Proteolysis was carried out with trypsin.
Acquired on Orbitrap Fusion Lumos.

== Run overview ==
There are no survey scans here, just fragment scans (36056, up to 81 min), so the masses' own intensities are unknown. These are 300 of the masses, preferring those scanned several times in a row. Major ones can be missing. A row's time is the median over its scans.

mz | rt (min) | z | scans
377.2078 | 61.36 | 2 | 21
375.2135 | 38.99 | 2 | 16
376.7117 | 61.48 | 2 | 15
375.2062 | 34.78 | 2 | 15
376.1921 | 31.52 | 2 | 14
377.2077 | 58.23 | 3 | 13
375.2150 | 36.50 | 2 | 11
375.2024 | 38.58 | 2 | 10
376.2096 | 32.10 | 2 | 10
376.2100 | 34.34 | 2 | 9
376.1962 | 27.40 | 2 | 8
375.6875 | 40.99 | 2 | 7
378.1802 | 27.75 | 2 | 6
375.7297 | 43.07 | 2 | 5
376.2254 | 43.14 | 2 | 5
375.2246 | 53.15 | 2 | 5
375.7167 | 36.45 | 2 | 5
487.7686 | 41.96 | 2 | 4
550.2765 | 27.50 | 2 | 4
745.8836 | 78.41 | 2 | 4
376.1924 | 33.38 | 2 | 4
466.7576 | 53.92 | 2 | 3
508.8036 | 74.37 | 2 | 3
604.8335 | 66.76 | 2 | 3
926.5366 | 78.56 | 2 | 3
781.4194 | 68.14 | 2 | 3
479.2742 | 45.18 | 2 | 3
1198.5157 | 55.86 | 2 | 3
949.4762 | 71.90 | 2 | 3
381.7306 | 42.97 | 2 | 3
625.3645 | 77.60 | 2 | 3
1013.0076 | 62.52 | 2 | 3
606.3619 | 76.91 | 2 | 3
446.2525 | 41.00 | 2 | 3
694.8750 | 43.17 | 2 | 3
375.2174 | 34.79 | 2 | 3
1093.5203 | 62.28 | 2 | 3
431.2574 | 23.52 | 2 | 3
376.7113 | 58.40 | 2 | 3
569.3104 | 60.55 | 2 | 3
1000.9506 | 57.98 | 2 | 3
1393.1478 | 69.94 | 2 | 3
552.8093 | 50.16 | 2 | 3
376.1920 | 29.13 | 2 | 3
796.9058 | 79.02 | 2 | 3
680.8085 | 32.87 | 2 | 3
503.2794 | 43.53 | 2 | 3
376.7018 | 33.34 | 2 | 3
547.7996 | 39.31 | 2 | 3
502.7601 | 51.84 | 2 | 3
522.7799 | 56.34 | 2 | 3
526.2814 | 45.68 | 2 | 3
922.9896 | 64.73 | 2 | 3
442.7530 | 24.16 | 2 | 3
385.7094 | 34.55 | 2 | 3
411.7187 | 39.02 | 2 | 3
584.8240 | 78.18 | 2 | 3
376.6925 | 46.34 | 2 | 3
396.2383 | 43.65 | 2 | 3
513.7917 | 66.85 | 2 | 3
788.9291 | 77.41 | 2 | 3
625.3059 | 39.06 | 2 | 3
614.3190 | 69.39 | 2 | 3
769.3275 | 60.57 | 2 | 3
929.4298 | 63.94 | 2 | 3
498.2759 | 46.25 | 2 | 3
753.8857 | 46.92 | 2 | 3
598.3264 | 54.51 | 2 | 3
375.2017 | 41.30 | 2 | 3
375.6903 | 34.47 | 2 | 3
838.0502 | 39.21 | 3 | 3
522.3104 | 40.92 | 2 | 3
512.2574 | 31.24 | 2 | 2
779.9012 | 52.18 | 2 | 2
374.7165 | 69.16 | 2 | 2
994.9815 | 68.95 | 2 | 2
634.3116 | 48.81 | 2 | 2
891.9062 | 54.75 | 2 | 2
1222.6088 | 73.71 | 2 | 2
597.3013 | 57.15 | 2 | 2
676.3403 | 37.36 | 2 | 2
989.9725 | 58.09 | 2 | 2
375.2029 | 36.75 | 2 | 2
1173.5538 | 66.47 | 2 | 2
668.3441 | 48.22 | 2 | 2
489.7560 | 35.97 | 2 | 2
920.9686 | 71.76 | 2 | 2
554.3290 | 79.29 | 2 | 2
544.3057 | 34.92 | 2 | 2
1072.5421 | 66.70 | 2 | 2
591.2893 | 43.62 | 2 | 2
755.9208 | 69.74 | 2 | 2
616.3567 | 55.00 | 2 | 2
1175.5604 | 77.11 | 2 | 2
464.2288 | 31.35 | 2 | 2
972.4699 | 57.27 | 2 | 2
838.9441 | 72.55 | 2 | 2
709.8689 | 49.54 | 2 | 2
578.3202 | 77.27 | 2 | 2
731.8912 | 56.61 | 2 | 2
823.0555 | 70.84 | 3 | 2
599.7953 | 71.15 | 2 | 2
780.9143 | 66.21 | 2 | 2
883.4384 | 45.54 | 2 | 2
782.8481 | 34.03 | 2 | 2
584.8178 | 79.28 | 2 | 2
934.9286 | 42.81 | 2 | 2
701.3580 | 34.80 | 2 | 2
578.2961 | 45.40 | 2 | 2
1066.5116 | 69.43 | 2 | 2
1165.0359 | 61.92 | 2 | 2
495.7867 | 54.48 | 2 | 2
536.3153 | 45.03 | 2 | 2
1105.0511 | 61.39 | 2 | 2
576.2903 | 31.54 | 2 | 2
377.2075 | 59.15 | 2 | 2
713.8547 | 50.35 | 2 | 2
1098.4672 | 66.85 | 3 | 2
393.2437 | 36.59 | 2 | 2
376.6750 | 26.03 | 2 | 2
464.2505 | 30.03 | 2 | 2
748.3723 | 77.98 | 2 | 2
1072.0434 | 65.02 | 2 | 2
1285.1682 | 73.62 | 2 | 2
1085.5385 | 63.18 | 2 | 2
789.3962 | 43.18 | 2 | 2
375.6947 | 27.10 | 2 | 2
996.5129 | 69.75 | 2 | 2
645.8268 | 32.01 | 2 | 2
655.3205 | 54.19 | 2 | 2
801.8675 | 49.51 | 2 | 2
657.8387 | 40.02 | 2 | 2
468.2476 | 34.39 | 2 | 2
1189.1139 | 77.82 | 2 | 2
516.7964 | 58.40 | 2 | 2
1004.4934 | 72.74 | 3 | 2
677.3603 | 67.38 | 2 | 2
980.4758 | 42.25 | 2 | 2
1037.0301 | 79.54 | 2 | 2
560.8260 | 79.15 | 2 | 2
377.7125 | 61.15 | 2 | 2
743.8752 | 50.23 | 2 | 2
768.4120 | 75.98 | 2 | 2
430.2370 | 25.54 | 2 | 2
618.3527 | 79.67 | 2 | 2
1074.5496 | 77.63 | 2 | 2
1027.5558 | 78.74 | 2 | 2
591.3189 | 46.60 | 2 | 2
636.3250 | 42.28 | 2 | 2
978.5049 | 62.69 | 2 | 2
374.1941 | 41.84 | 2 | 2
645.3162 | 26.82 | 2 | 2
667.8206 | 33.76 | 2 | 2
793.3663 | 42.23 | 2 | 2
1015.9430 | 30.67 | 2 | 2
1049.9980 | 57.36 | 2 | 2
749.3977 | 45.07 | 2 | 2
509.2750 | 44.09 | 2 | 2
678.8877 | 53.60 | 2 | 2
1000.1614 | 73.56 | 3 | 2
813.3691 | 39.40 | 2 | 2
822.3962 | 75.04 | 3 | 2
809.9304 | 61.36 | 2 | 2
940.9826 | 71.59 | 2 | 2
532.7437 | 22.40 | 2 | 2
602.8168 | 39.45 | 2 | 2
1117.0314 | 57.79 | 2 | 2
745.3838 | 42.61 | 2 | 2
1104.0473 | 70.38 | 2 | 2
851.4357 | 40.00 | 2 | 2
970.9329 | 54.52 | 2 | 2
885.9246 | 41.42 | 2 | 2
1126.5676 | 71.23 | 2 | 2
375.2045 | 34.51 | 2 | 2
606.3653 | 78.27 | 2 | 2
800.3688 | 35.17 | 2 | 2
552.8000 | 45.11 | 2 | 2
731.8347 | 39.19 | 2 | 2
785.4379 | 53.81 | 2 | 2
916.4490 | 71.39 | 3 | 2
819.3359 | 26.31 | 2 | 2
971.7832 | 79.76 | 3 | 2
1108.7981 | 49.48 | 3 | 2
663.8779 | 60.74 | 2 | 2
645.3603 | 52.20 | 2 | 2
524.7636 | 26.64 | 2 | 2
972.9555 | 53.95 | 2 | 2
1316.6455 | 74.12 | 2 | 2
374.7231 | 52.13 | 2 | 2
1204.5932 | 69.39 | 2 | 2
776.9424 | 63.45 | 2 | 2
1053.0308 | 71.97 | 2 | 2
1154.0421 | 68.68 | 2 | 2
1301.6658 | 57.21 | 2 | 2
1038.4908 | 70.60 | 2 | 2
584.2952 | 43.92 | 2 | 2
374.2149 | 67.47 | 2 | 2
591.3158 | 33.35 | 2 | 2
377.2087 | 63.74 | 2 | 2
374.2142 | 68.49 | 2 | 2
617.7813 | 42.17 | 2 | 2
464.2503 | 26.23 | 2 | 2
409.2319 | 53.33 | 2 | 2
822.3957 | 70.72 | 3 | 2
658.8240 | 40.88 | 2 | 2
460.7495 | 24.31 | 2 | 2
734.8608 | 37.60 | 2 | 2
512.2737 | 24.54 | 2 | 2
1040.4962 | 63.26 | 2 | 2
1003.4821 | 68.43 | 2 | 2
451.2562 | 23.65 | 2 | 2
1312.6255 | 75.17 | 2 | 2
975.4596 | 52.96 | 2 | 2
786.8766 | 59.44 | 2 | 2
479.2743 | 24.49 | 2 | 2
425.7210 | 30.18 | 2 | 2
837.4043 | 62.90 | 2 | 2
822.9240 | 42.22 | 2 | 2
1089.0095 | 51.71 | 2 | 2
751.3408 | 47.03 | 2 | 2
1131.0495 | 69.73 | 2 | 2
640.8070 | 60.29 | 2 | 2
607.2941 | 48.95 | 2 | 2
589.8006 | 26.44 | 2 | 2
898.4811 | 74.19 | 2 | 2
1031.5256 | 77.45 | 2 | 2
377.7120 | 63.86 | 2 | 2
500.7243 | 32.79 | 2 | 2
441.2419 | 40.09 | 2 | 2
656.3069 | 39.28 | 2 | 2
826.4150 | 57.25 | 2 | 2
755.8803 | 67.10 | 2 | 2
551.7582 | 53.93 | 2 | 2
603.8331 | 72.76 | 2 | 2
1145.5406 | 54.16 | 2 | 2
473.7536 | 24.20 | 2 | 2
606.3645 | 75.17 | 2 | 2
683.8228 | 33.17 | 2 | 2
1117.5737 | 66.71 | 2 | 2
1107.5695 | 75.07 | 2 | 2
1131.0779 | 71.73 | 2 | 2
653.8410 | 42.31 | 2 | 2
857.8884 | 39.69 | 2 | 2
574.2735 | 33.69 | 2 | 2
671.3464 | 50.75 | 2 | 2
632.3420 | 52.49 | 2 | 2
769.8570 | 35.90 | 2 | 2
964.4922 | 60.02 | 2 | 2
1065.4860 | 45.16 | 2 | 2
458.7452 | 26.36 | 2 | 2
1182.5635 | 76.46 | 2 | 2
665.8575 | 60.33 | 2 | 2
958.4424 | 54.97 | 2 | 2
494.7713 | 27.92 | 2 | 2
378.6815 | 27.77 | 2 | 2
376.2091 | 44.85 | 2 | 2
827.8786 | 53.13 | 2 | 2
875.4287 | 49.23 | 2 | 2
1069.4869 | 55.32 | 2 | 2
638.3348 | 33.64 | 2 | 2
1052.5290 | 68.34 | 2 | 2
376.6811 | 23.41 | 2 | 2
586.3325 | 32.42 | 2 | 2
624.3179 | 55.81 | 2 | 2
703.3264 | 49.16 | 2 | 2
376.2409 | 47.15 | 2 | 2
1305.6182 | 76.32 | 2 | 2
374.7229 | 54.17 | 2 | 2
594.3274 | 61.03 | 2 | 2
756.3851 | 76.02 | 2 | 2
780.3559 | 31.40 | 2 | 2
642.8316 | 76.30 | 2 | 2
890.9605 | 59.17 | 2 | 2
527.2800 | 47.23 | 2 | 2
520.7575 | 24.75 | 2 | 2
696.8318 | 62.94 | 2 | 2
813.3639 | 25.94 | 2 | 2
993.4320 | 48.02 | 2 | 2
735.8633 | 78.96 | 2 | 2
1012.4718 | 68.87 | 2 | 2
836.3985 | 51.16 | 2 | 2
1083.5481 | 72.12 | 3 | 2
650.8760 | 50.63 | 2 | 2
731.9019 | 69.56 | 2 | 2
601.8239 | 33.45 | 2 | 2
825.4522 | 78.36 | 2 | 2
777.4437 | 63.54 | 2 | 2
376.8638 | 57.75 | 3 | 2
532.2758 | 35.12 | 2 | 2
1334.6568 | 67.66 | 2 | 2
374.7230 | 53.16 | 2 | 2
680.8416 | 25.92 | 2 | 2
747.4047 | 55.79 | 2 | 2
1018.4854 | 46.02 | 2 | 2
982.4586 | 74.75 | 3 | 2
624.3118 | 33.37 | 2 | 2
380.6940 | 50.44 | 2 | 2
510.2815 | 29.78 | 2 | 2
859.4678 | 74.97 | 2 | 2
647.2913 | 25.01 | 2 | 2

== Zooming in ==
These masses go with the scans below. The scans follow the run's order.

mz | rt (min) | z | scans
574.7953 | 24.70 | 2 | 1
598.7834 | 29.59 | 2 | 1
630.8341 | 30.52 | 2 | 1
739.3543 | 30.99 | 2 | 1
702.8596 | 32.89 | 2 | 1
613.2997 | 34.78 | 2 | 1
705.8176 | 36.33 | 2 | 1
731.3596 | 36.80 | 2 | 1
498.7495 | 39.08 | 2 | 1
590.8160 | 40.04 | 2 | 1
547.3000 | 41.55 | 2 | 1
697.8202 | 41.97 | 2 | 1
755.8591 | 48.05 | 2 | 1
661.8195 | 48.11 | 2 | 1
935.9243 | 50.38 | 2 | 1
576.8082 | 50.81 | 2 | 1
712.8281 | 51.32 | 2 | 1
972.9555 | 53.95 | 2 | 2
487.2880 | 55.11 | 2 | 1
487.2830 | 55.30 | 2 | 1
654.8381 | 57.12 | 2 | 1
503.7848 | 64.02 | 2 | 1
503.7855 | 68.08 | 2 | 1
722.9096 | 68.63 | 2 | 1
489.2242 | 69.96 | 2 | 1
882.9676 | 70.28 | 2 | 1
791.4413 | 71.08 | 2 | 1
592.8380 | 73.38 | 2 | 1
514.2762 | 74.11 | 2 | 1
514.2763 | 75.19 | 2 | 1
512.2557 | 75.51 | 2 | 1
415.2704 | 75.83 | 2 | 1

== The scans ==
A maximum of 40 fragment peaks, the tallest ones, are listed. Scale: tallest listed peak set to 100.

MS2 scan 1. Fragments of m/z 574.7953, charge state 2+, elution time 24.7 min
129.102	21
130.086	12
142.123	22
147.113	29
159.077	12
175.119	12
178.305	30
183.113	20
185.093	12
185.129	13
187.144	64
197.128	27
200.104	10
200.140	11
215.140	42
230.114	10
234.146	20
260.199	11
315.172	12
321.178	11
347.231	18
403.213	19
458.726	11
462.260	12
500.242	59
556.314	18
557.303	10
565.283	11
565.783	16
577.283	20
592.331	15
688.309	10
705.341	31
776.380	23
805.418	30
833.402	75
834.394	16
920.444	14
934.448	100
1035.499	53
Interpreted peaks: {"147.113": "y1", "234.146": "y2", "347.231": "y3", "462.260": "y4", "577.283": "y5", "705.341": "y6", "776.380": "y7", "833.402": "y8", "934.448": "y9", "1035.499": "y10", "215.140": "b2", "129.102": "y1-H2O", "130.086": "y1-NH3", "688.309": "y6-NH3", "458.726": "y9-H2O^2+", "197.128": "b2-H2O", "187.144": "a2", "159.077": "TG internal", "200.104": "AQ internal", "230.114": "TGA internal"}
Proposed peptides:
- ITTGAQDDLSK	almost certain

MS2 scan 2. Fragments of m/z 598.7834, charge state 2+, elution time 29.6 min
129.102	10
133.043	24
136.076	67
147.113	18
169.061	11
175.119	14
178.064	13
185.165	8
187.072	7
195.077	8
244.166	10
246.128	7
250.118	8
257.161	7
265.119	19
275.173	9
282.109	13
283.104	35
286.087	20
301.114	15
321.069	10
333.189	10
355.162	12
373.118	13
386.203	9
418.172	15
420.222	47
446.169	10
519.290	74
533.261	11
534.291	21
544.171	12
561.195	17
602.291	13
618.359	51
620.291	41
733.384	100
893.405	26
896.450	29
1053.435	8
Interpreted peaks: {"175.119": "y1", "333.189": "y3", "420.222": "y4", "519.290": "y5", "618.359": "y6", "733.384": "y7", "896.450": "y8", "187.072": "b2", "301.114": "b3", "169.061": "b2-H2O", "283.104": "b3-H2O", "446.169": "b4-H2O", "561.195": "b5-H2O", "136.076": "immonium Y"}
Proposed peptides:
- EGNYDVVSGTR	almost certain

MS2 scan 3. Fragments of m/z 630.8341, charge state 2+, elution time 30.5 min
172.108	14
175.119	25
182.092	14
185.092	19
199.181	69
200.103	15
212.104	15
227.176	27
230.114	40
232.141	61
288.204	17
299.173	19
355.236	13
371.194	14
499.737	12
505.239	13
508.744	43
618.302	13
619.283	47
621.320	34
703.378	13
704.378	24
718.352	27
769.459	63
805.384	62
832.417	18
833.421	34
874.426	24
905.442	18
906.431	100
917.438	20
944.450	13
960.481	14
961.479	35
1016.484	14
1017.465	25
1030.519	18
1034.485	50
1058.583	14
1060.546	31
Interpreted peaks: {"175.119": "y1", "232.141": "y2", "505.239": "y5", "619.283": "y6", "718.352": "y7", "805.384": "y8", "906.431": "y9", "1034.485": "y10", "227.176": "b2", "355.236": "b3", "1016.484": "y10-H2O", "1017.465": "y10-NH3", "508.744": "y10-H2O^2+", "199.181": "a2", "212.104": "QT-H2O internal", "230.114": "QT internal"}
Proposed peptides:
- LLQTSVNTGDGR	almost certain
Likely co-fragmented peptide: QAVQETANELR (2+), giving b2 200.103, y2 288.204, b3 299.173, y6 703.378, y7 832.417, y8 960.481

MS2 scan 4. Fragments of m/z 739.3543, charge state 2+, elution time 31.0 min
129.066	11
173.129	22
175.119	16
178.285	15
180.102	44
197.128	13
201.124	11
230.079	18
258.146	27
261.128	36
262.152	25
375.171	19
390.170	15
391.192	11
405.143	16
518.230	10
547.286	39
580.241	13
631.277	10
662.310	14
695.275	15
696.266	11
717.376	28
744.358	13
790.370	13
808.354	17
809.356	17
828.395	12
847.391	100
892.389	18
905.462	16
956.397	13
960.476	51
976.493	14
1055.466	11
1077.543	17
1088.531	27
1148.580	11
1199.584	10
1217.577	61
Interpreted peaks: {"175.119": "y1", "262.152": "y2", "391.192": "y3", "547.286": "y5", "662.310": "y6", "790.370": "y7", "847.391": "y8", "960.476": "y9", "1088.531": "y10", "1217.577": "y11", "261.128": "b2", "390.170": "b3", "518.230": "b4", "1199.584": "y11-H2O", "197.128": "b2-CH4SO", "405.143": "M(ox)EQ internal"}
Proposed peptides:
- IM(ox)EQLGQDGVESR	almost certain

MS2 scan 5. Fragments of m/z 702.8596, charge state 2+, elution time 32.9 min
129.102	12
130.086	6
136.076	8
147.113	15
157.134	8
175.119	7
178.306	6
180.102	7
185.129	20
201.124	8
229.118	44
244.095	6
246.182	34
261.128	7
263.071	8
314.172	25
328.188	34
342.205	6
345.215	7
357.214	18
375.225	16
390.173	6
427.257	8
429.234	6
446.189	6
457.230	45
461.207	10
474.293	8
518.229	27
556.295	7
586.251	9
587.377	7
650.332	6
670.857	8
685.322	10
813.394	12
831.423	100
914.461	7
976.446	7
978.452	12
Interpreted peaks: {"147.113": "y1", "246.182": "y2", "375.225": "y3", "831.423": "y9", "978.452": "y10", "185.129": "b2", "314.172": "b3", "427.257": "b4", "129.102": "y1-H2O", "130.086": "y1-NH3", "357.214": "y3-H2O", "429.234": "y4-NH3", "914.461": "y10-CH4SO", "157.134": "a2", "670.857": "prec-CH4SO^2+", "201.124": "EV-CO internal", "229.118": "EV internal", "261.128": "LM(ox) internal", "390.173": "ELM(ox) internal", "461.207": "AELM(ox) internal"}
Proposed peptides:
- IAELM(ox)PGSSGAEVK	almost certain

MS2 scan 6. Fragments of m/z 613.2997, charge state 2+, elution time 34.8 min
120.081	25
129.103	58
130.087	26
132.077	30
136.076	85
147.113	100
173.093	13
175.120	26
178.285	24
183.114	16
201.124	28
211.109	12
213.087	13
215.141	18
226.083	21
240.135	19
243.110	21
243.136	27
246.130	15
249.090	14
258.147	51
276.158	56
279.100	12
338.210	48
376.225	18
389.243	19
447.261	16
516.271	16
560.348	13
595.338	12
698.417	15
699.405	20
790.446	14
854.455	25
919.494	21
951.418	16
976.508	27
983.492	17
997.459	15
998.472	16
Interpreted peaks: {"147.113": "y1", "376.225": "y3", "447.261": "y4", "560.348": "y5", "854.455": "y7", "983.492": "y8", "243.110": "b2", "951.418": "b8", "129.103": "y1-H2O", "130.087": "y1-NH3", "258.147": "y2-NH3", "919.494": "y8-CH4SO", "226.083": "b2-NH3", "120.081": "immonium F"}
Proposed peptides:
- NQEFM(ox)LATQK	almost certain

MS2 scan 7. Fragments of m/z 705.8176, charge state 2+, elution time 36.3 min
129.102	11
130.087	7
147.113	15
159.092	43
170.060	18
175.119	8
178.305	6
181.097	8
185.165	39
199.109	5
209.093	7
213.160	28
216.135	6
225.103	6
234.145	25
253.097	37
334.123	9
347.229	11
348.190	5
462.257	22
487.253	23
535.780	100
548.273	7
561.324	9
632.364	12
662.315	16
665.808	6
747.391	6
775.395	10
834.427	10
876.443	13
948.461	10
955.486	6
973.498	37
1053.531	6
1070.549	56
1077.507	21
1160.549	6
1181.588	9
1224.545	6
Interpreted peaks: {"147.113": "y1", "234.145": "y2", "347.229": "y3", "462.257": "y4", "561.324": "y5", "632.364": "y6", "747.391": "y7", "834.427": "y8", "948.461": "y9", "1077.507": "y10", "1224.545": "y11", "334.123": "b2", "129.102": "y1-H2O", "130.087": "y1-NH3", "216.135": "y2-H2O", "1160.549": "y11-CH4SO", "159.092": "immonium W"}
Proposed peptides:
- WM(ox)ENSDAVDLSK	almost certain

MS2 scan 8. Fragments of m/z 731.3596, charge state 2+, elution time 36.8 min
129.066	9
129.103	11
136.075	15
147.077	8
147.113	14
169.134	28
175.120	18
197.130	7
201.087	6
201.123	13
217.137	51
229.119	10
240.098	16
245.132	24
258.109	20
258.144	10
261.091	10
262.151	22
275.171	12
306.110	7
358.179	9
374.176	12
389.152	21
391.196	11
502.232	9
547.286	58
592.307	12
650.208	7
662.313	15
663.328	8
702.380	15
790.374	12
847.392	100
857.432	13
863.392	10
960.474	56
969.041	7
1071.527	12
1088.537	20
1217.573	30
Against scan 4, the neutral mass is about 15.99 Da lighter. Shared peaks include scan 4's y3, y5, y6, y7, y8, y9, y10 and y11. Moved by the same mass: that scan's b2 to 245.132, b3 to 374.176, b4 to 502.232.
Interpreted peaks: {"175.120": "y1", "262.151": "y2", "391.196": "y3", "547.286": "y5", "662.313": "y6", "790.374": "y7", "847.392": "y8", "960.474": "y9", "1088.537": "y10", "1217.573": "y11", "245.132": "b2", "374.176": "b3", "502.232": "b4", "1071.527": "b10", "217.137": "a2", "201.123": "VE-CO internal", "229.119": "VE internal", "240.098": "EQ-H2O internal", "258.109": "EQ internal", "261.091": "ME internal", "389.152": "MEQ internal"}
Proposed peptides:
- IMEQLGQDGVESR	almost certain

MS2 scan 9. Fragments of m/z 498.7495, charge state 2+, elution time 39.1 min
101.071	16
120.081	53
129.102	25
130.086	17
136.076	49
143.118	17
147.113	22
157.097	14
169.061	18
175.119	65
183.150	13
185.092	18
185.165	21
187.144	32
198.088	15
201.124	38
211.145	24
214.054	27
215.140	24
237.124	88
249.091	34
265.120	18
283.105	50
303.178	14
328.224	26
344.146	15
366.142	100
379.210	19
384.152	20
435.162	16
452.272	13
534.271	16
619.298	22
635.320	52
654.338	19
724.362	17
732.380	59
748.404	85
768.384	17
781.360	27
Interpreted peaks: {"147.113": "y1", "619.298": "y5", "732.380": "y6", "265.120": "b2", "129.102": "y1-H2O", "130.086": "y1-NH3", "237.124": "a2", "344.146": "IDD internal", "136.076": "immonium Y"}
Proposed peptides:
- TYIDDLEK	highly likely

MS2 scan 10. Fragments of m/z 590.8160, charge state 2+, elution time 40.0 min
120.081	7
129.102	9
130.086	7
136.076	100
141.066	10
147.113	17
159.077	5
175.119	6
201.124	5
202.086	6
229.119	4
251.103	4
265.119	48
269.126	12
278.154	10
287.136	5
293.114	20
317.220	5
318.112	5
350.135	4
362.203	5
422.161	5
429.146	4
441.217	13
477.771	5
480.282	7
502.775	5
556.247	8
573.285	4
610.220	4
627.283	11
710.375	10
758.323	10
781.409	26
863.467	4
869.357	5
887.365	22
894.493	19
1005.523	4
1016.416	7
Interpreted peaks: {"147.113": "y1", "317.220": "y3", "480.282": "y4", "710.375": "y6", "781.409": "y7", "894.493": "y8", "159.077": "b2", "287.136": "b3", "129.102": "y1-H2O", "130.086": "y1-NH3", "1005.523": "y9-NH3", "502.775": "y9-H2O^2+", "141.066": "b2-H2O", "269.126": "b3-H2O", "265.119": "EY-CO internal", "293.114": "EY internal", "350.135": "EYG internal", "136.076": "immonium Y"}
Proposed peptides:
- GTQLATEYGIK	almost certain

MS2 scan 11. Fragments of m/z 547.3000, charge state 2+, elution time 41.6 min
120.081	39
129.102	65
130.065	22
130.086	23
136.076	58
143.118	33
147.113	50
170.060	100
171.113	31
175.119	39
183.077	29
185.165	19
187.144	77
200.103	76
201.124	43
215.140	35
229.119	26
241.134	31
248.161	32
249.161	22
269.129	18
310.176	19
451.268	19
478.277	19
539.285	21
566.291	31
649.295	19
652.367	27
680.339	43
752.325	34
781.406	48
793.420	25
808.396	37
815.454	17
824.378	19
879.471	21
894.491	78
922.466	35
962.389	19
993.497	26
Interpreted peaks: {"147.113": "y1", "310.176": "y2", "539.285": "y4", "652.367": "y5", "781.406": "y6", "894.491": "y7", "200.103": "b2", "129.102": "y1-H2O", "130.086": "y1-NH3", "183.077": "b2-NH3", "136.076": "immonium Y"}
Proposed peptides:
- AQLELTQYK	almost certain

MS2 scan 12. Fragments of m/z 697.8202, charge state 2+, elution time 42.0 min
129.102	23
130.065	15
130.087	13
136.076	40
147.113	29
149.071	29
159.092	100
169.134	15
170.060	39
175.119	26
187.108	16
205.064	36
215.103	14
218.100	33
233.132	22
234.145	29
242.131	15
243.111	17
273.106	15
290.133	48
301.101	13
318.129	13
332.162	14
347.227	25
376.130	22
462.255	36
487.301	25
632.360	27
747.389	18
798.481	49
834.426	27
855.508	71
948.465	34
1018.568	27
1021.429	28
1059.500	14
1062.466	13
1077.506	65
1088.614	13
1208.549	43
Compared with scan 7, the neutral mass is about 15.99 Da lighter. Recurring here: scan 7's y2, y3, y4, y6, y7, y8, y9 and y10. Shifted by that mass: scan 7's b2 to 318.129, y11 to 1208.549.
Interpreted peaks: {"147.113": "y1", "234.145": "y2", "347.227": "y3", "462.255": "y4", "632.360": "y6", "747.389": "y7", "834.426": "y8", "948.465": "y9", "1077.506": "y10", "1208.549": "y11", "318.129": "b2", "129.102": "y1-H2O", "130.087": "y1-NH3", "1059.500": "y10-H2O", "290.133": "a2", "187.108": "VD-CO internal", "215.103": "VD internal", "159.092": "immonium W"}
Proposed peptides:
- WMENSDAVDLSK	almost certain

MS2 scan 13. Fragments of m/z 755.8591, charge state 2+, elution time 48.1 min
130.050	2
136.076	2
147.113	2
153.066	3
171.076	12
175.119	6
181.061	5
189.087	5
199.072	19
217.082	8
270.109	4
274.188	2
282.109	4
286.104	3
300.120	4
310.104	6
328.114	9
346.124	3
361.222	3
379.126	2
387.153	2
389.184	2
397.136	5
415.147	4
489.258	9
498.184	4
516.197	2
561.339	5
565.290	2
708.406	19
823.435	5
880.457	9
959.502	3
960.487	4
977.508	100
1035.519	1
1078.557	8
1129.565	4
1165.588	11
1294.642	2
Interpreted peaks: {"175.119": "y1", "274.188": "y2", "361.222": "y3", "561.339": "y5", "708.406": "y6", "823.435": "y7", "880.457": "y8", "977.508": "y9", "489.258": "y9^2+", "1078.557": "y10", "1165.588": "y11", "1294.642": "y12", "217.082": "b2", "346.124": "b3", "959.502": "y9-H2O", "960.487": "y9-NH3", "199.072": "b2-H2O", "328.114": "b3-H2O", "415.147": "b4-H2O", "516.197": "b5-H2O", "189.087": "a2", "270.109": "PGD internal"}
Proposed peptides:
- ESESTPGDFSLSVR	almost certain

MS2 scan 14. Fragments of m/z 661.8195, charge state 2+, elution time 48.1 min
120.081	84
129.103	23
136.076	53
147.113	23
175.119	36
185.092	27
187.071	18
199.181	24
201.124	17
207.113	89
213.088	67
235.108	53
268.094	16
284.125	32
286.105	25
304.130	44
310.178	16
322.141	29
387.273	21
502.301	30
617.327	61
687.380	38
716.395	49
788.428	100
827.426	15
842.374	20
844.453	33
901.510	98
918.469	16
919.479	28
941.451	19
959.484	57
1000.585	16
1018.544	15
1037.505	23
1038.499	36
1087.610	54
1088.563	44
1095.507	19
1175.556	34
Interpreted peaks: {"175.119": "y1", "387.273": "y3", "502.301": "y4", "617.327": "y5", "716.395": "y6", "844.453": "y7", "959.484": "y8", "1175.556": "y10", "235.108": "b2", "827.426": "y7-NH3", "207.113": "a2", "120.081": "immonium F"}
Proposed peptides:
- FSEDQVDDVLR	almost certain

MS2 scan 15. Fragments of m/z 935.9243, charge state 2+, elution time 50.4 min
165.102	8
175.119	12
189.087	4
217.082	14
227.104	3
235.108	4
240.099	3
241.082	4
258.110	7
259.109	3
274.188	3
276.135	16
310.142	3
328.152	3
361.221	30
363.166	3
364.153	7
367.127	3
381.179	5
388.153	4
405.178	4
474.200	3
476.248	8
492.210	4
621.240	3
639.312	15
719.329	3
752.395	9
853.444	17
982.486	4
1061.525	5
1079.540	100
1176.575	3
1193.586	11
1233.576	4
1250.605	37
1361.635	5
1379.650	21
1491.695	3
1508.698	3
Interpreted peaks: {"175.119": "y1", "274.188": "y2", "361.221": "y3", "476.248": "y4", "639.312": "y5", "752.395": "y6", "853.444": "y7", "982.486": "y8", "1079.540": "y9", "1193.586": "y10", "1250.605": "y11", "1379.650": "y12", "217.082": "b2", "364.153": "b3", "492.210": "b4", "1061.525": "y9-H2O", "1233.576": "y11-NH3", "1361.635": "y12-H2O", "474.200": "b4-H2O", "189.087": "a2", "227.104": "PE internal", "240.099": "QE-H2O internal", "258.110": "QE internal", "276.135": "FQ internal", "310.142": "PET-H2O internal", "328.152": "PET internal", "405.178": "FQE internal", "719.329": "PETLYD internal"}
Proposed peptides:
- TDFQEGNPETLYDSVR	highly likely

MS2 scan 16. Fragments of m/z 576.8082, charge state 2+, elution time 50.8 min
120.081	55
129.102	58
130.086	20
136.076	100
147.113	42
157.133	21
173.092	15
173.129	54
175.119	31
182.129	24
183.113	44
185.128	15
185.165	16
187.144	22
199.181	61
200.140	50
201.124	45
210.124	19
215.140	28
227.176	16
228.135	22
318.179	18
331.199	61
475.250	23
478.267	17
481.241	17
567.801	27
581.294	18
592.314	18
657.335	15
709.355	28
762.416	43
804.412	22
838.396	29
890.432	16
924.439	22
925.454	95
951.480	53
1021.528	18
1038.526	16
Interpreted peaks: {"147.113": "y1", "331.199": "y3", "478.267": "y4", "592.314": "y5", "762.416": "y7", "228.135": "b2", "129.102": "y1-H2O", "130.086": "y1-NH3", "210.124": "b2-H2O", "657.335": "b6-H2O", "804.412": "b7-H2O", "200.140": "a2", "567.801": "prec-H2O^2+", "120.081": "immonium F", "136.076": "immonium Y"}
Proposed peptides:
- QVYGLNFPSK	almost certain

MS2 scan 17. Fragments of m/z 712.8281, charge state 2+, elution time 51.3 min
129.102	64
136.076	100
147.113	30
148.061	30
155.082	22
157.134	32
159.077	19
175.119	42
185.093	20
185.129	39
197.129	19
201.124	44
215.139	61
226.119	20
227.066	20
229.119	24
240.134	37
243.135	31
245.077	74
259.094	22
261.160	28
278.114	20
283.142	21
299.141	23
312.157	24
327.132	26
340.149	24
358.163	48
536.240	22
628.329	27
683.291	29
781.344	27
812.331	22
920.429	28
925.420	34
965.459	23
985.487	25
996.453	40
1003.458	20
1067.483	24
Interpreted peaks: {"148.061": "y1", "683.291": "y5", "812.331": "y6", "925.420": "y7", "996.453": "y8", "1067.483": "y9", "245.077": "b2", "358.163": "b3", "985.487": "b9", "259.094": "y2-H2O", "227.066": "b2-H2O", "340.149": "b3-H2O", "536.240": "EKDY internal", "136.076": "immonium Y"}
Proposed peptides:
- EDLAALEKDYEE	almost certain

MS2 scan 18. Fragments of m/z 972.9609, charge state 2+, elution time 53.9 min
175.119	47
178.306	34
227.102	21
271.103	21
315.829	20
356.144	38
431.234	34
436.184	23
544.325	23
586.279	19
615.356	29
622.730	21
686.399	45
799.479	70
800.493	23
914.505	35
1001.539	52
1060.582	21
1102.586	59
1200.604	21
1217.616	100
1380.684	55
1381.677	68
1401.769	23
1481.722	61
Interpreted peaks: {"175.119": "y1", "431.234": "y3", "544.325": "y4", "615.356": "y5", "686.399": "y6", "799.479": "y7", "914.505": "y8", "1001.539": "y9", "1102.586": "y10", "1217.616": "y11", "1380.684": "y12", "1481.722": "y13", "1381.677": "y12 iso1"}
Proposed peptides:
- SDGGFTYDTSDLAALQQR	highly likely

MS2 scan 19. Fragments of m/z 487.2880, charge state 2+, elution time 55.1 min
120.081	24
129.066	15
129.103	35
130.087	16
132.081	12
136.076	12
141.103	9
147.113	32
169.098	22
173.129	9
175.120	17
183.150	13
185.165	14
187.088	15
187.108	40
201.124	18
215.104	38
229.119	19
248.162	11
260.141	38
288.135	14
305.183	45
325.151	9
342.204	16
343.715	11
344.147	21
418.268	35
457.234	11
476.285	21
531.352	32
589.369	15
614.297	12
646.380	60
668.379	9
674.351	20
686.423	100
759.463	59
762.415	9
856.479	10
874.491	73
Interpreted peaks: {"147.113": "y1", "248.162": "y2", "305.183": "y3", "418.268": "y4", "531.352": "y5", "646.380": "y6", "759.463": "y7", "874.491": "y8", "215.104": "b2", "129.103": "y1-H2O", "130.087": "y1-NH3", "201.124": "y4-NH3^2+", "856.479": "y8-H2O", "187.108": "a2", "229.119": "DL internal", "342.204": "LDI internal", "344.147": "DLD internal", "457.234": "DLDI internal"}
Proposed peptides:
- VDLDILGTK	highly likely

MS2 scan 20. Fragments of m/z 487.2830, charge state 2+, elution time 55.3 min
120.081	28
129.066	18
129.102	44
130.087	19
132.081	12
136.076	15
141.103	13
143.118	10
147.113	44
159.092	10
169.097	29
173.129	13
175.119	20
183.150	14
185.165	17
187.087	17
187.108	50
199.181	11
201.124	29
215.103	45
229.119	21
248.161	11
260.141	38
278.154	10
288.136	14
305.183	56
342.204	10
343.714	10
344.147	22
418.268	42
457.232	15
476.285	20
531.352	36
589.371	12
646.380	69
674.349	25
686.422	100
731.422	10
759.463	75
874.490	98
Same precursor as scan 19 and at about the same time. The peaks in common include that scan's y1, y2, y3, y4, y5, y6, y7 and y8.
Interpreted peaks: {"147.113": "y1", "248.161": "y2", "305.183": "y3", "418.268": "y4", "531.352": "y5", "646.380": "y6", "759.463": "y7", "874.490": "y8", "215.103": "b2", "129.102": "y1-H2O", "130.087": "y1-NH3", "201.124": "y4-NH3^2+", "187.108": "a2", "229.119": "DL internal", "342.204": "LDI internal", "344.147": "DLD internal", "457.232": "DLDI internal"}
Proposed peptides:
- VDLDILGTK	almost certain

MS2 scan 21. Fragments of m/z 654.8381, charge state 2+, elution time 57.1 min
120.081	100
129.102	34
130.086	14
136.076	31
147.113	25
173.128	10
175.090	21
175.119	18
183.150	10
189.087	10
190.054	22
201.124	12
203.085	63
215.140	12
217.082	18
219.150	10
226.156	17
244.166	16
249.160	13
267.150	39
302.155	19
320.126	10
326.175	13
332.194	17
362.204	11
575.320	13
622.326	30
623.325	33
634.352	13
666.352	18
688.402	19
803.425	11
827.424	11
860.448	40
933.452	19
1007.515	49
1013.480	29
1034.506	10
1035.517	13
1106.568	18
Interpreted peaks: {"147.113": "y1", "332.194": "y3", "575.320": "y6", "688.402": "y7", "803.425": "y8", "860.448": "y9", "1007.515": "y10", "1106.568": "y11", "203.085": "b2", "302.155": "b3", "129.102": "y1-H2O", "130.086": "y1-NH3", "201.124": "y2-NH3", "175.090": "a2", "320.126": "FGD internal", "120.081": "immonium F"}
Proposed peptides:
- MAVFGDLGSVNAK	almost certain

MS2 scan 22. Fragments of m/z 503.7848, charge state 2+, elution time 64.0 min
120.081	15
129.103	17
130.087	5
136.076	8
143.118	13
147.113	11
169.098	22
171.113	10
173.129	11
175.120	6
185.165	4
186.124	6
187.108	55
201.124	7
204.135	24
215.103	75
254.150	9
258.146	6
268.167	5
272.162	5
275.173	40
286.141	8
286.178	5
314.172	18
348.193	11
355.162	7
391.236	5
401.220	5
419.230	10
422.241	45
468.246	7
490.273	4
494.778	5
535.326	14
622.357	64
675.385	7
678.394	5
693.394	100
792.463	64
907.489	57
Interpreted peaks: {"147.113": "y1", "204.135": "y2", "275.173": "y3", "422.241": "y4", "535.326": "y5", "268.167": "y5^2+", "622.357": "y6", "693.394": "y7", "792.463": "y8", "907.489": "y9", "215.103": "b2", "314.172": "b3", "129.103": "y1-H2O", "130.087": "y1-NH3", "186.124": "y2-H2O", "258.146": "y3-NH3", "675.385": "y7-H2O", "187.108": "a2", "286.178": "a3", "494.778": "prec-H2O^2+", "143.118": "VA-CO internal", "171.113": "VA internal", "173.129": "SL-CO internal", "201.124": "SL internal", "254.150": "ASL-H2O internal", "272.162": "ASL internal", "286.141": "DVA internal", "348.193": "SLF internal", "419.230": "ASLF internal", "120.081": "immonium F"}
Proposed peptides:
- VDVASLFAGK	almost certain

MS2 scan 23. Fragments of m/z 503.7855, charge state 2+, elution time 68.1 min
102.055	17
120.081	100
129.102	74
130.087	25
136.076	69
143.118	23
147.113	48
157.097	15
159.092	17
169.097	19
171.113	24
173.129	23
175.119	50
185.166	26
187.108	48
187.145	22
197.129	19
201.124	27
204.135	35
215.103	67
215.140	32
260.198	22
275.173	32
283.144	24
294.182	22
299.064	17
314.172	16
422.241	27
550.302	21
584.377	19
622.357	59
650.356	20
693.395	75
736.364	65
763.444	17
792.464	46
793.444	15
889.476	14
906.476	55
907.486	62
The same precursor as scan 22, but 4 min later. Shared peaks include that scan's y1, y2, y3, y4, y6, y7, y8 and y9.
Interpreted peaks: {"147.113": "y1", "204.135": "y2", "275.173": "y3", "422.241": "y4", "622.357": "y6", "693.395": "y7", "792.464": "y8", "907.486": "y9", "215.103": "b2", "314.172": "b3", "129.102": "y1-H2O", "130.087": "y1-NH3", "889.476": "y9-H2O", "187.108": "a2", "143.118": "VA-CO internal", "171.113": "VA internal", "173.129": "SL-CO internal", "201.124": "SL internal", "120.081": "immonium F"}
Proposed peptides:
- VDVASLFAGK	almost certain

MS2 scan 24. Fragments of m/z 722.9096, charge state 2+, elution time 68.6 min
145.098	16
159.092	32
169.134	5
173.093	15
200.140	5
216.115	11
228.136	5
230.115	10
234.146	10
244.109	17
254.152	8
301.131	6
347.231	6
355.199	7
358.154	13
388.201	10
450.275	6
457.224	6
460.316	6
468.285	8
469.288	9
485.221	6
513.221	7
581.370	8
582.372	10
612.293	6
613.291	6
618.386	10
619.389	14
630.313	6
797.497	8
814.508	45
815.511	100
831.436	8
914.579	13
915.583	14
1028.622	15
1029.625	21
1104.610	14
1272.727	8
Interpreted peaks: {"815.511": "y7", "914.579": "y8", "1028.622": "y9", "173.093": "b2", "230.115": "b3", "145.098": "a2", "159.092": "immonium W", "915.583": "y8 iso1", "1029.625": "y9 iso1"}
Proposed peptides:
- TAGWNVPIGFLLR as its M+1 isotope	highly likely

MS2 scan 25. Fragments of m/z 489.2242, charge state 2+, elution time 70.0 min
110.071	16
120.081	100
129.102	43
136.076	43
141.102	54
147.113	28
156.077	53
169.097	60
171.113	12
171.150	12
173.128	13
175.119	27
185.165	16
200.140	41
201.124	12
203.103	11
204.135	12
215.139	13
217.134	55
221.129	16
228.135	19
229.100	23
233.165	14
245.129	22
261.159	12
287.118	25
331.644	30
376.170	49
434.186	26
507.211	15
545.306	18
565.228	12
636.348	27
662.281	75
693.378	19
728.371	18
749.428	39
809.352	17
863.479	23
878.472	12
Interpreted peaks: {"156.077": "y1", "287.118": "y2", "434.186": "y3", "565.228": "y4", "662.281": "y5", "331.644": "y5^2+", "809.352": "y6", "169.097": "b2", "141.102": "a2", "217.134": "PF-CO internal", "229.100": "PM internal", "245.129": "PF internal", "376.170": "FPM internal", "507.211": "PMFM internal", "110.071": "immonium H", "120.081": "immonium F"}
Proposed peptides:
- APFPMFMH	almost certain

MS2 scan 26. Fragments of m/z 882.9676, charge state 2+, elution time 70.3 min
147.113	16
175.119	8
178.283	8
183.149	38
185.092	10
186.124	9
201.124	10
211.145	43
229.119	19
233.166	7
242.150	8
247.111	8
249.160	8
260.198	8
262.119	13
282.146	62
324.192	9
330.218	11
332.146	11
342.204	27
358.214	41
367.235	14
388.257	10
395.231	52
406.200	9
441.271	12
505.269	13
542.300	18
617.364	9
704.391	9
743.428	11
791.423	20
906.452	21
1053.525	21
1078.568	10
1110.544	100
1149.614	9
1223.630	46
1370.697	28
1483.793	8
Interpreted peaks: {"147.113": "y1", "260.198": "y2", "388.257": "y3", "617.364": "y5", "704.391": "y6", "791.423": "y7", "906.452": "y8", "1053.525": "y9", "1110.544": "y10", "1223.630": "y11", "1370.697": "y12", "1483.793": "y13", "185.092": "b2", "282.146": "b3", "395.231": "b4", "542.300": "b5", "367.235": "a4", "183.149": "PL-CO internal", "211.145": "PL internal", "242.150": "QL internal", "358.214": "PLF internal"}
Proposed peptides:
- (ac)-AAPLFLGFDSSTQQLK	almost certain

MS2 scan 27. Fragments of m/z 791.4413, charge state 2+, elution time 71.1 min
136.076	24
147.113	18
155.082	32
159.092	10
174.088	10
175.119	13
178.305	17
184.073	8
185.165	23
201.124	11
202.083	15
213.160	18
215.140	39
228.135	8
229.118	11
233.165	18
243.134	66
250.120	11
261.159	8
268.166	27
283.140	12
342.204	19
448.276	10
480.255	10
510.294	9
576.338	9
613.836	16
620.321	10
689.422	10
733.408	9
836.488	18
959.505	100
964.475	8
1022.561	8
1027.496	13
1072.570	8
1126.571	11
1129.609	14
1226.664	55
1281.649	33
Interpreted peaks: {"147.113": "y1", "620.321": "y6", "733.408": "y7", "959.505": "y9", "480.255": "y9^2+", "1129.609": "y11", "1226.664": "y12", "613.836": "y12^2+", "243.134": "b2", "510.294": "b5", "215.140": "a2", "155.082": "PG internal", "201.124": "EV-CO internal", "229.118": "EV internal", "268.166": "IPG internal"}
Proposed peptides:
- LEIPGLPELTEVGSK	almost certain

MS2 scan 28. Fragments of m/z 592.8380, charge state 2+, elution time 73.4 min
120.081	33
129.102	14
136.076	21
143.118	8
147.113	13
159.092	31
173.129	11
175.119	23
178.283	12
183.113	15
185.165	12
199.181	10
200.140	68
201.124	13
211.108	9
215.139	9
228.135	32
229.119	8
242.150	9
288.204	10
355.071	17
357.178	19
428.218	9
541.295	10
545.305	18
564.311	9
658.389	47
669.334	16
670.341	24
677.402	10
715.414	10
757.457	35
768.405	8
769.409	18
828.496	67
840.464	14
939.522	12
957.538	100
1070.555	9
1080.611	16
Interpreted peaks: {"175.119": "y1", "288.204": "y2", "545.305": "y4", "658.389": "y5", "757.457": "y6", "828.496": "y7", "957.538": "y8", "228.135": "b2", "357.178": "b3", "428.218": "b4", "939.522": "y8-H2O", "211.108": "b2-NH3", "200.140": "a2", "242.150": "IQ internal"}
Proposed peptides:
- NLEAVIQELR	almost certain

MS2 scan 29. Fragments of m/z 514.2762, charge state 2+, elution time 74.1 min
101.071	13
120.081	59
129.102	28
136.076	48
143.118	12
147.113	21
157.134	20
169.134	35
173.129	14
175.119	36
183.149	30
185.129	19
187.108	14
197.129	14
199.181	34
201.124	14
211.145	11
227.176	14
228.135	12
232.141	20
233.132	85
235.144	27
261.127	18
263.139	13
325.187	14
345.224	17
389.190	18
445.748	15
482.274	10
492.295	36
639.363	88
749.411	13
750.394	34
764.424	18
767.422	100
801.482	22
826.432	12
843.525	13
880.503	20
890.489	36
Interpreted peaks: {"175.119": "y1", "232.141": "y2", "345.224": "y3", "492.295": "y4", "639.363": "y5", "767.422": "y6", "880.503": "y7", "261.127": "b2", "389.190": "b3", "750.394": "y6-NH3", "197.129": "b2-CH4SO", "325.187": "b3-CH4SO", "233.132": "a2", "482.274": "prec-CH4SO^2+", "101.071": "immonium Q", "120.081": "immonium F"}
Proposed peptides:
- M(ox)LQFFLGR	almost certain

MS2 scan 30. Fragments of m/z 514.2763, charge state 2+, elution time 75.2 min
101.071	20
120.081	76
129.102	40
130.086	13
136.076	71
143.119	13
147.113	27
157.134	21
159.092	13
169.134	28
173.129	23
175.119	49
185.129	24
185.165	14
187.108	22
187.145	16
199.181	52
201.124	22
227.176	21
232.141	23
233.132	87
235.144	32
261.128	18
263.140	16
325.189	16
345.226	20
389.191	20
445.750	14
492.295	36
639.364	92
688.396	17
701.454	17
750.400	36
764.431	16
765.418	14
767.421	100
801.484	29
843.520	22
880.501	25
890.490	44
The same precursor as scan 29. The peaks in common include that scan's b3, y1, y2, y3, y4, y5, y6 and y7.
Interpreted peaks: {"175.119": "y1", "232.141": "y2", "345.226": "y3", "492.295": "y4", "639.364": "y5", "767.421": "y6", "880.501": "y7", "261.128": "b2", "389.191": "b3", "750.400": "y6-NH3", "325.189": "b3-CH4SO", "233.132": "a2", "101.071": "immonium Q", "120.081": "immonium F"}
Proposed peptides:
- M(ox)LQFFLGR	almost certain

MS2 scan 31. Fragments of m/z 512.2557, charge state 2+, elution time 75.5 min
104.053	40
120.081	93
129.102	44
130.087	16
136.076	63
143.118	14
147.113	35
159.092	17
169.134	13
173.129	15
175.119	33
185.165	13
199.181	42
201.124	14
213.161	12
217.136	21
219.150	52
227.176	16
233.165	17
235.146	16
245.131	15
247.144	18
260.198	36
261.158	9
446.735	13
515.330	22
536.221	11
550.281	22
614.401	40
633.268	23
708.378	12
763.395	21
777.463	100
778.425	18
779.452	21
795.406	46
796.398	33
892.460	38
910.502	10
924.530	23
Interpreted peaks: {"147.113": "y1", "260.198": "y2", "708.378": "y5", "795.406": "y6", "892.460": "y7", "446.735": "y7^2+", "129.102": "y1-H2O", "130.087": "y1-NH3", "633.268": "PSWFD internal", "104.053": "immonium M", "120.081": "immonium F", "159.092": "immonium W"}
Proposed peptides:
- MPSWFDIK	almost certain

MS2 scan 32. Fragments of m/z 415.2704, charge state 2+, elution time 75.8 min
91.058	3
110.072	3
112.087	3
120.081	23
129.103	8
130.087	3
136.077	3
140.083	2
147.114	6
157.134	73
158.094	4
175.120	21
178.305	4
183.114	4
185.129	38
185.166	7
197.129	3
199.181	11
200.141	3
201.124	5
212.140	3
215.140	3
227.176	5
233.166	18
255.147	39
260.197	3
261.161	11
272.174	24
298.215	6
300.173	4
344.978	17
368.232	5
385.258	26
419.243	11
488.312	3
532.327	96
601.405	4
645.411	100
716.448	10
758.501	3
Interpreted peaks: {"175.120": "y1", "272.174": "y2", "385.258": "y3", "532.327": "y4", "645.411": "y5", "758.501": "y6", "185.129": "b2", "298.215": "b3", "158.094": "y1-NH3", "255.147": "y2-NH3", "368.232": "y3-NH3", "157.134": "a2", "199.181": "LL-CO internal", "227.176": "LL internal", "233.166": "LF-CO internal", "261.161": "LF internal", "112.087": "immonium R-NH3", "120.081": "immonium F"}
Proposed peptides:
- ALLFLPR	almost certain

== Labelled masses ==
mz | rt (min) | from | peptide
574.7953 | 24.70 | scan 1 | ITTGAQDDLSK
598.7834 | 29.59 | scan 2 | EGNYDVVSGTR
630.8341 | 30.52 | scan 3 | LLQTSVNTGDGR
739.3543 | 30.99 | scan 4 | IM(ox)EQLGQDGVESR
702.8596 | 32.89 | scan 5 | IAELM(ox)PGSSGAEVK
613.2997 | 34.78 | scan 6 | NQEFM(ox)LATQK
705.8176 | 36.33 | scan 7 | WM(ox)ENSDAVDLSK
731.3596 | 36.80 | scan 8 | IMEQLGQDGVESR
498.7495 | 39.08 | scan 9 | TYIDDLEK
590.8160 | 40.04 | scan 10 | GTQLATEYGIK
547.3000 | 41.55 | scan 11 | AQLELTQYK
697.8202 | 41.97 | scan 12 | WMENSDAVDLSK
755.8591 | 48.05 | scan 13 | ESESTPGDFSLSVR
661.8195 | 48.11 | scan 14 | FSEDQVDDVLR
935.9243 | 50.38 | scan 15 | TDFQEGNPETLYDSVR
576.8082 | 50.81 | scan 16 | QVYGLNFPSK
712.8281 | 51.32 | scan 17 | EDLAALEKDYEE
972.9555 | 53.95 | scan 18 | SDGGFTYDTSDLAALQQR
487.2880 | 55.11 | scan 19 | VDLDILGTK
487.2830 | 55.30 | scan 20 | VDLDILGTK
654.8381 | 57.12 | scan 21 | MAVFGDLGSVNAK
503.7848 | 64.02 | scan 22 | VDVASLFAGK
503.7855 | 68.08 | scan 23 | VDVASLFAGK
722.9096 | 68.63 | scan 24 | TAGWNVPIGFLLR as its M+1 isotope
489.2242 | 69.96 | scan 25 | APFPMFMH
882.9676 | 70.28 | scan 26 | (ac)-AAPLFLGFDSSTQQLK
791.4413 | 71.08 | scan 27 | LEIPGLPELTEVGSK
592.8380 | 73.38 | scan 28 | NLEAVIQELR
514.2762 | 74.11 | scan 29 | M(ox)LQFFLGR
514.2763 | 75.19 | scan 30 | M(ox)LQFFLGR
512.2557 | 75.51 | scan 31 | MPSWFDIK
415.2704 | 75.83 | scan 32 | ALLFLPR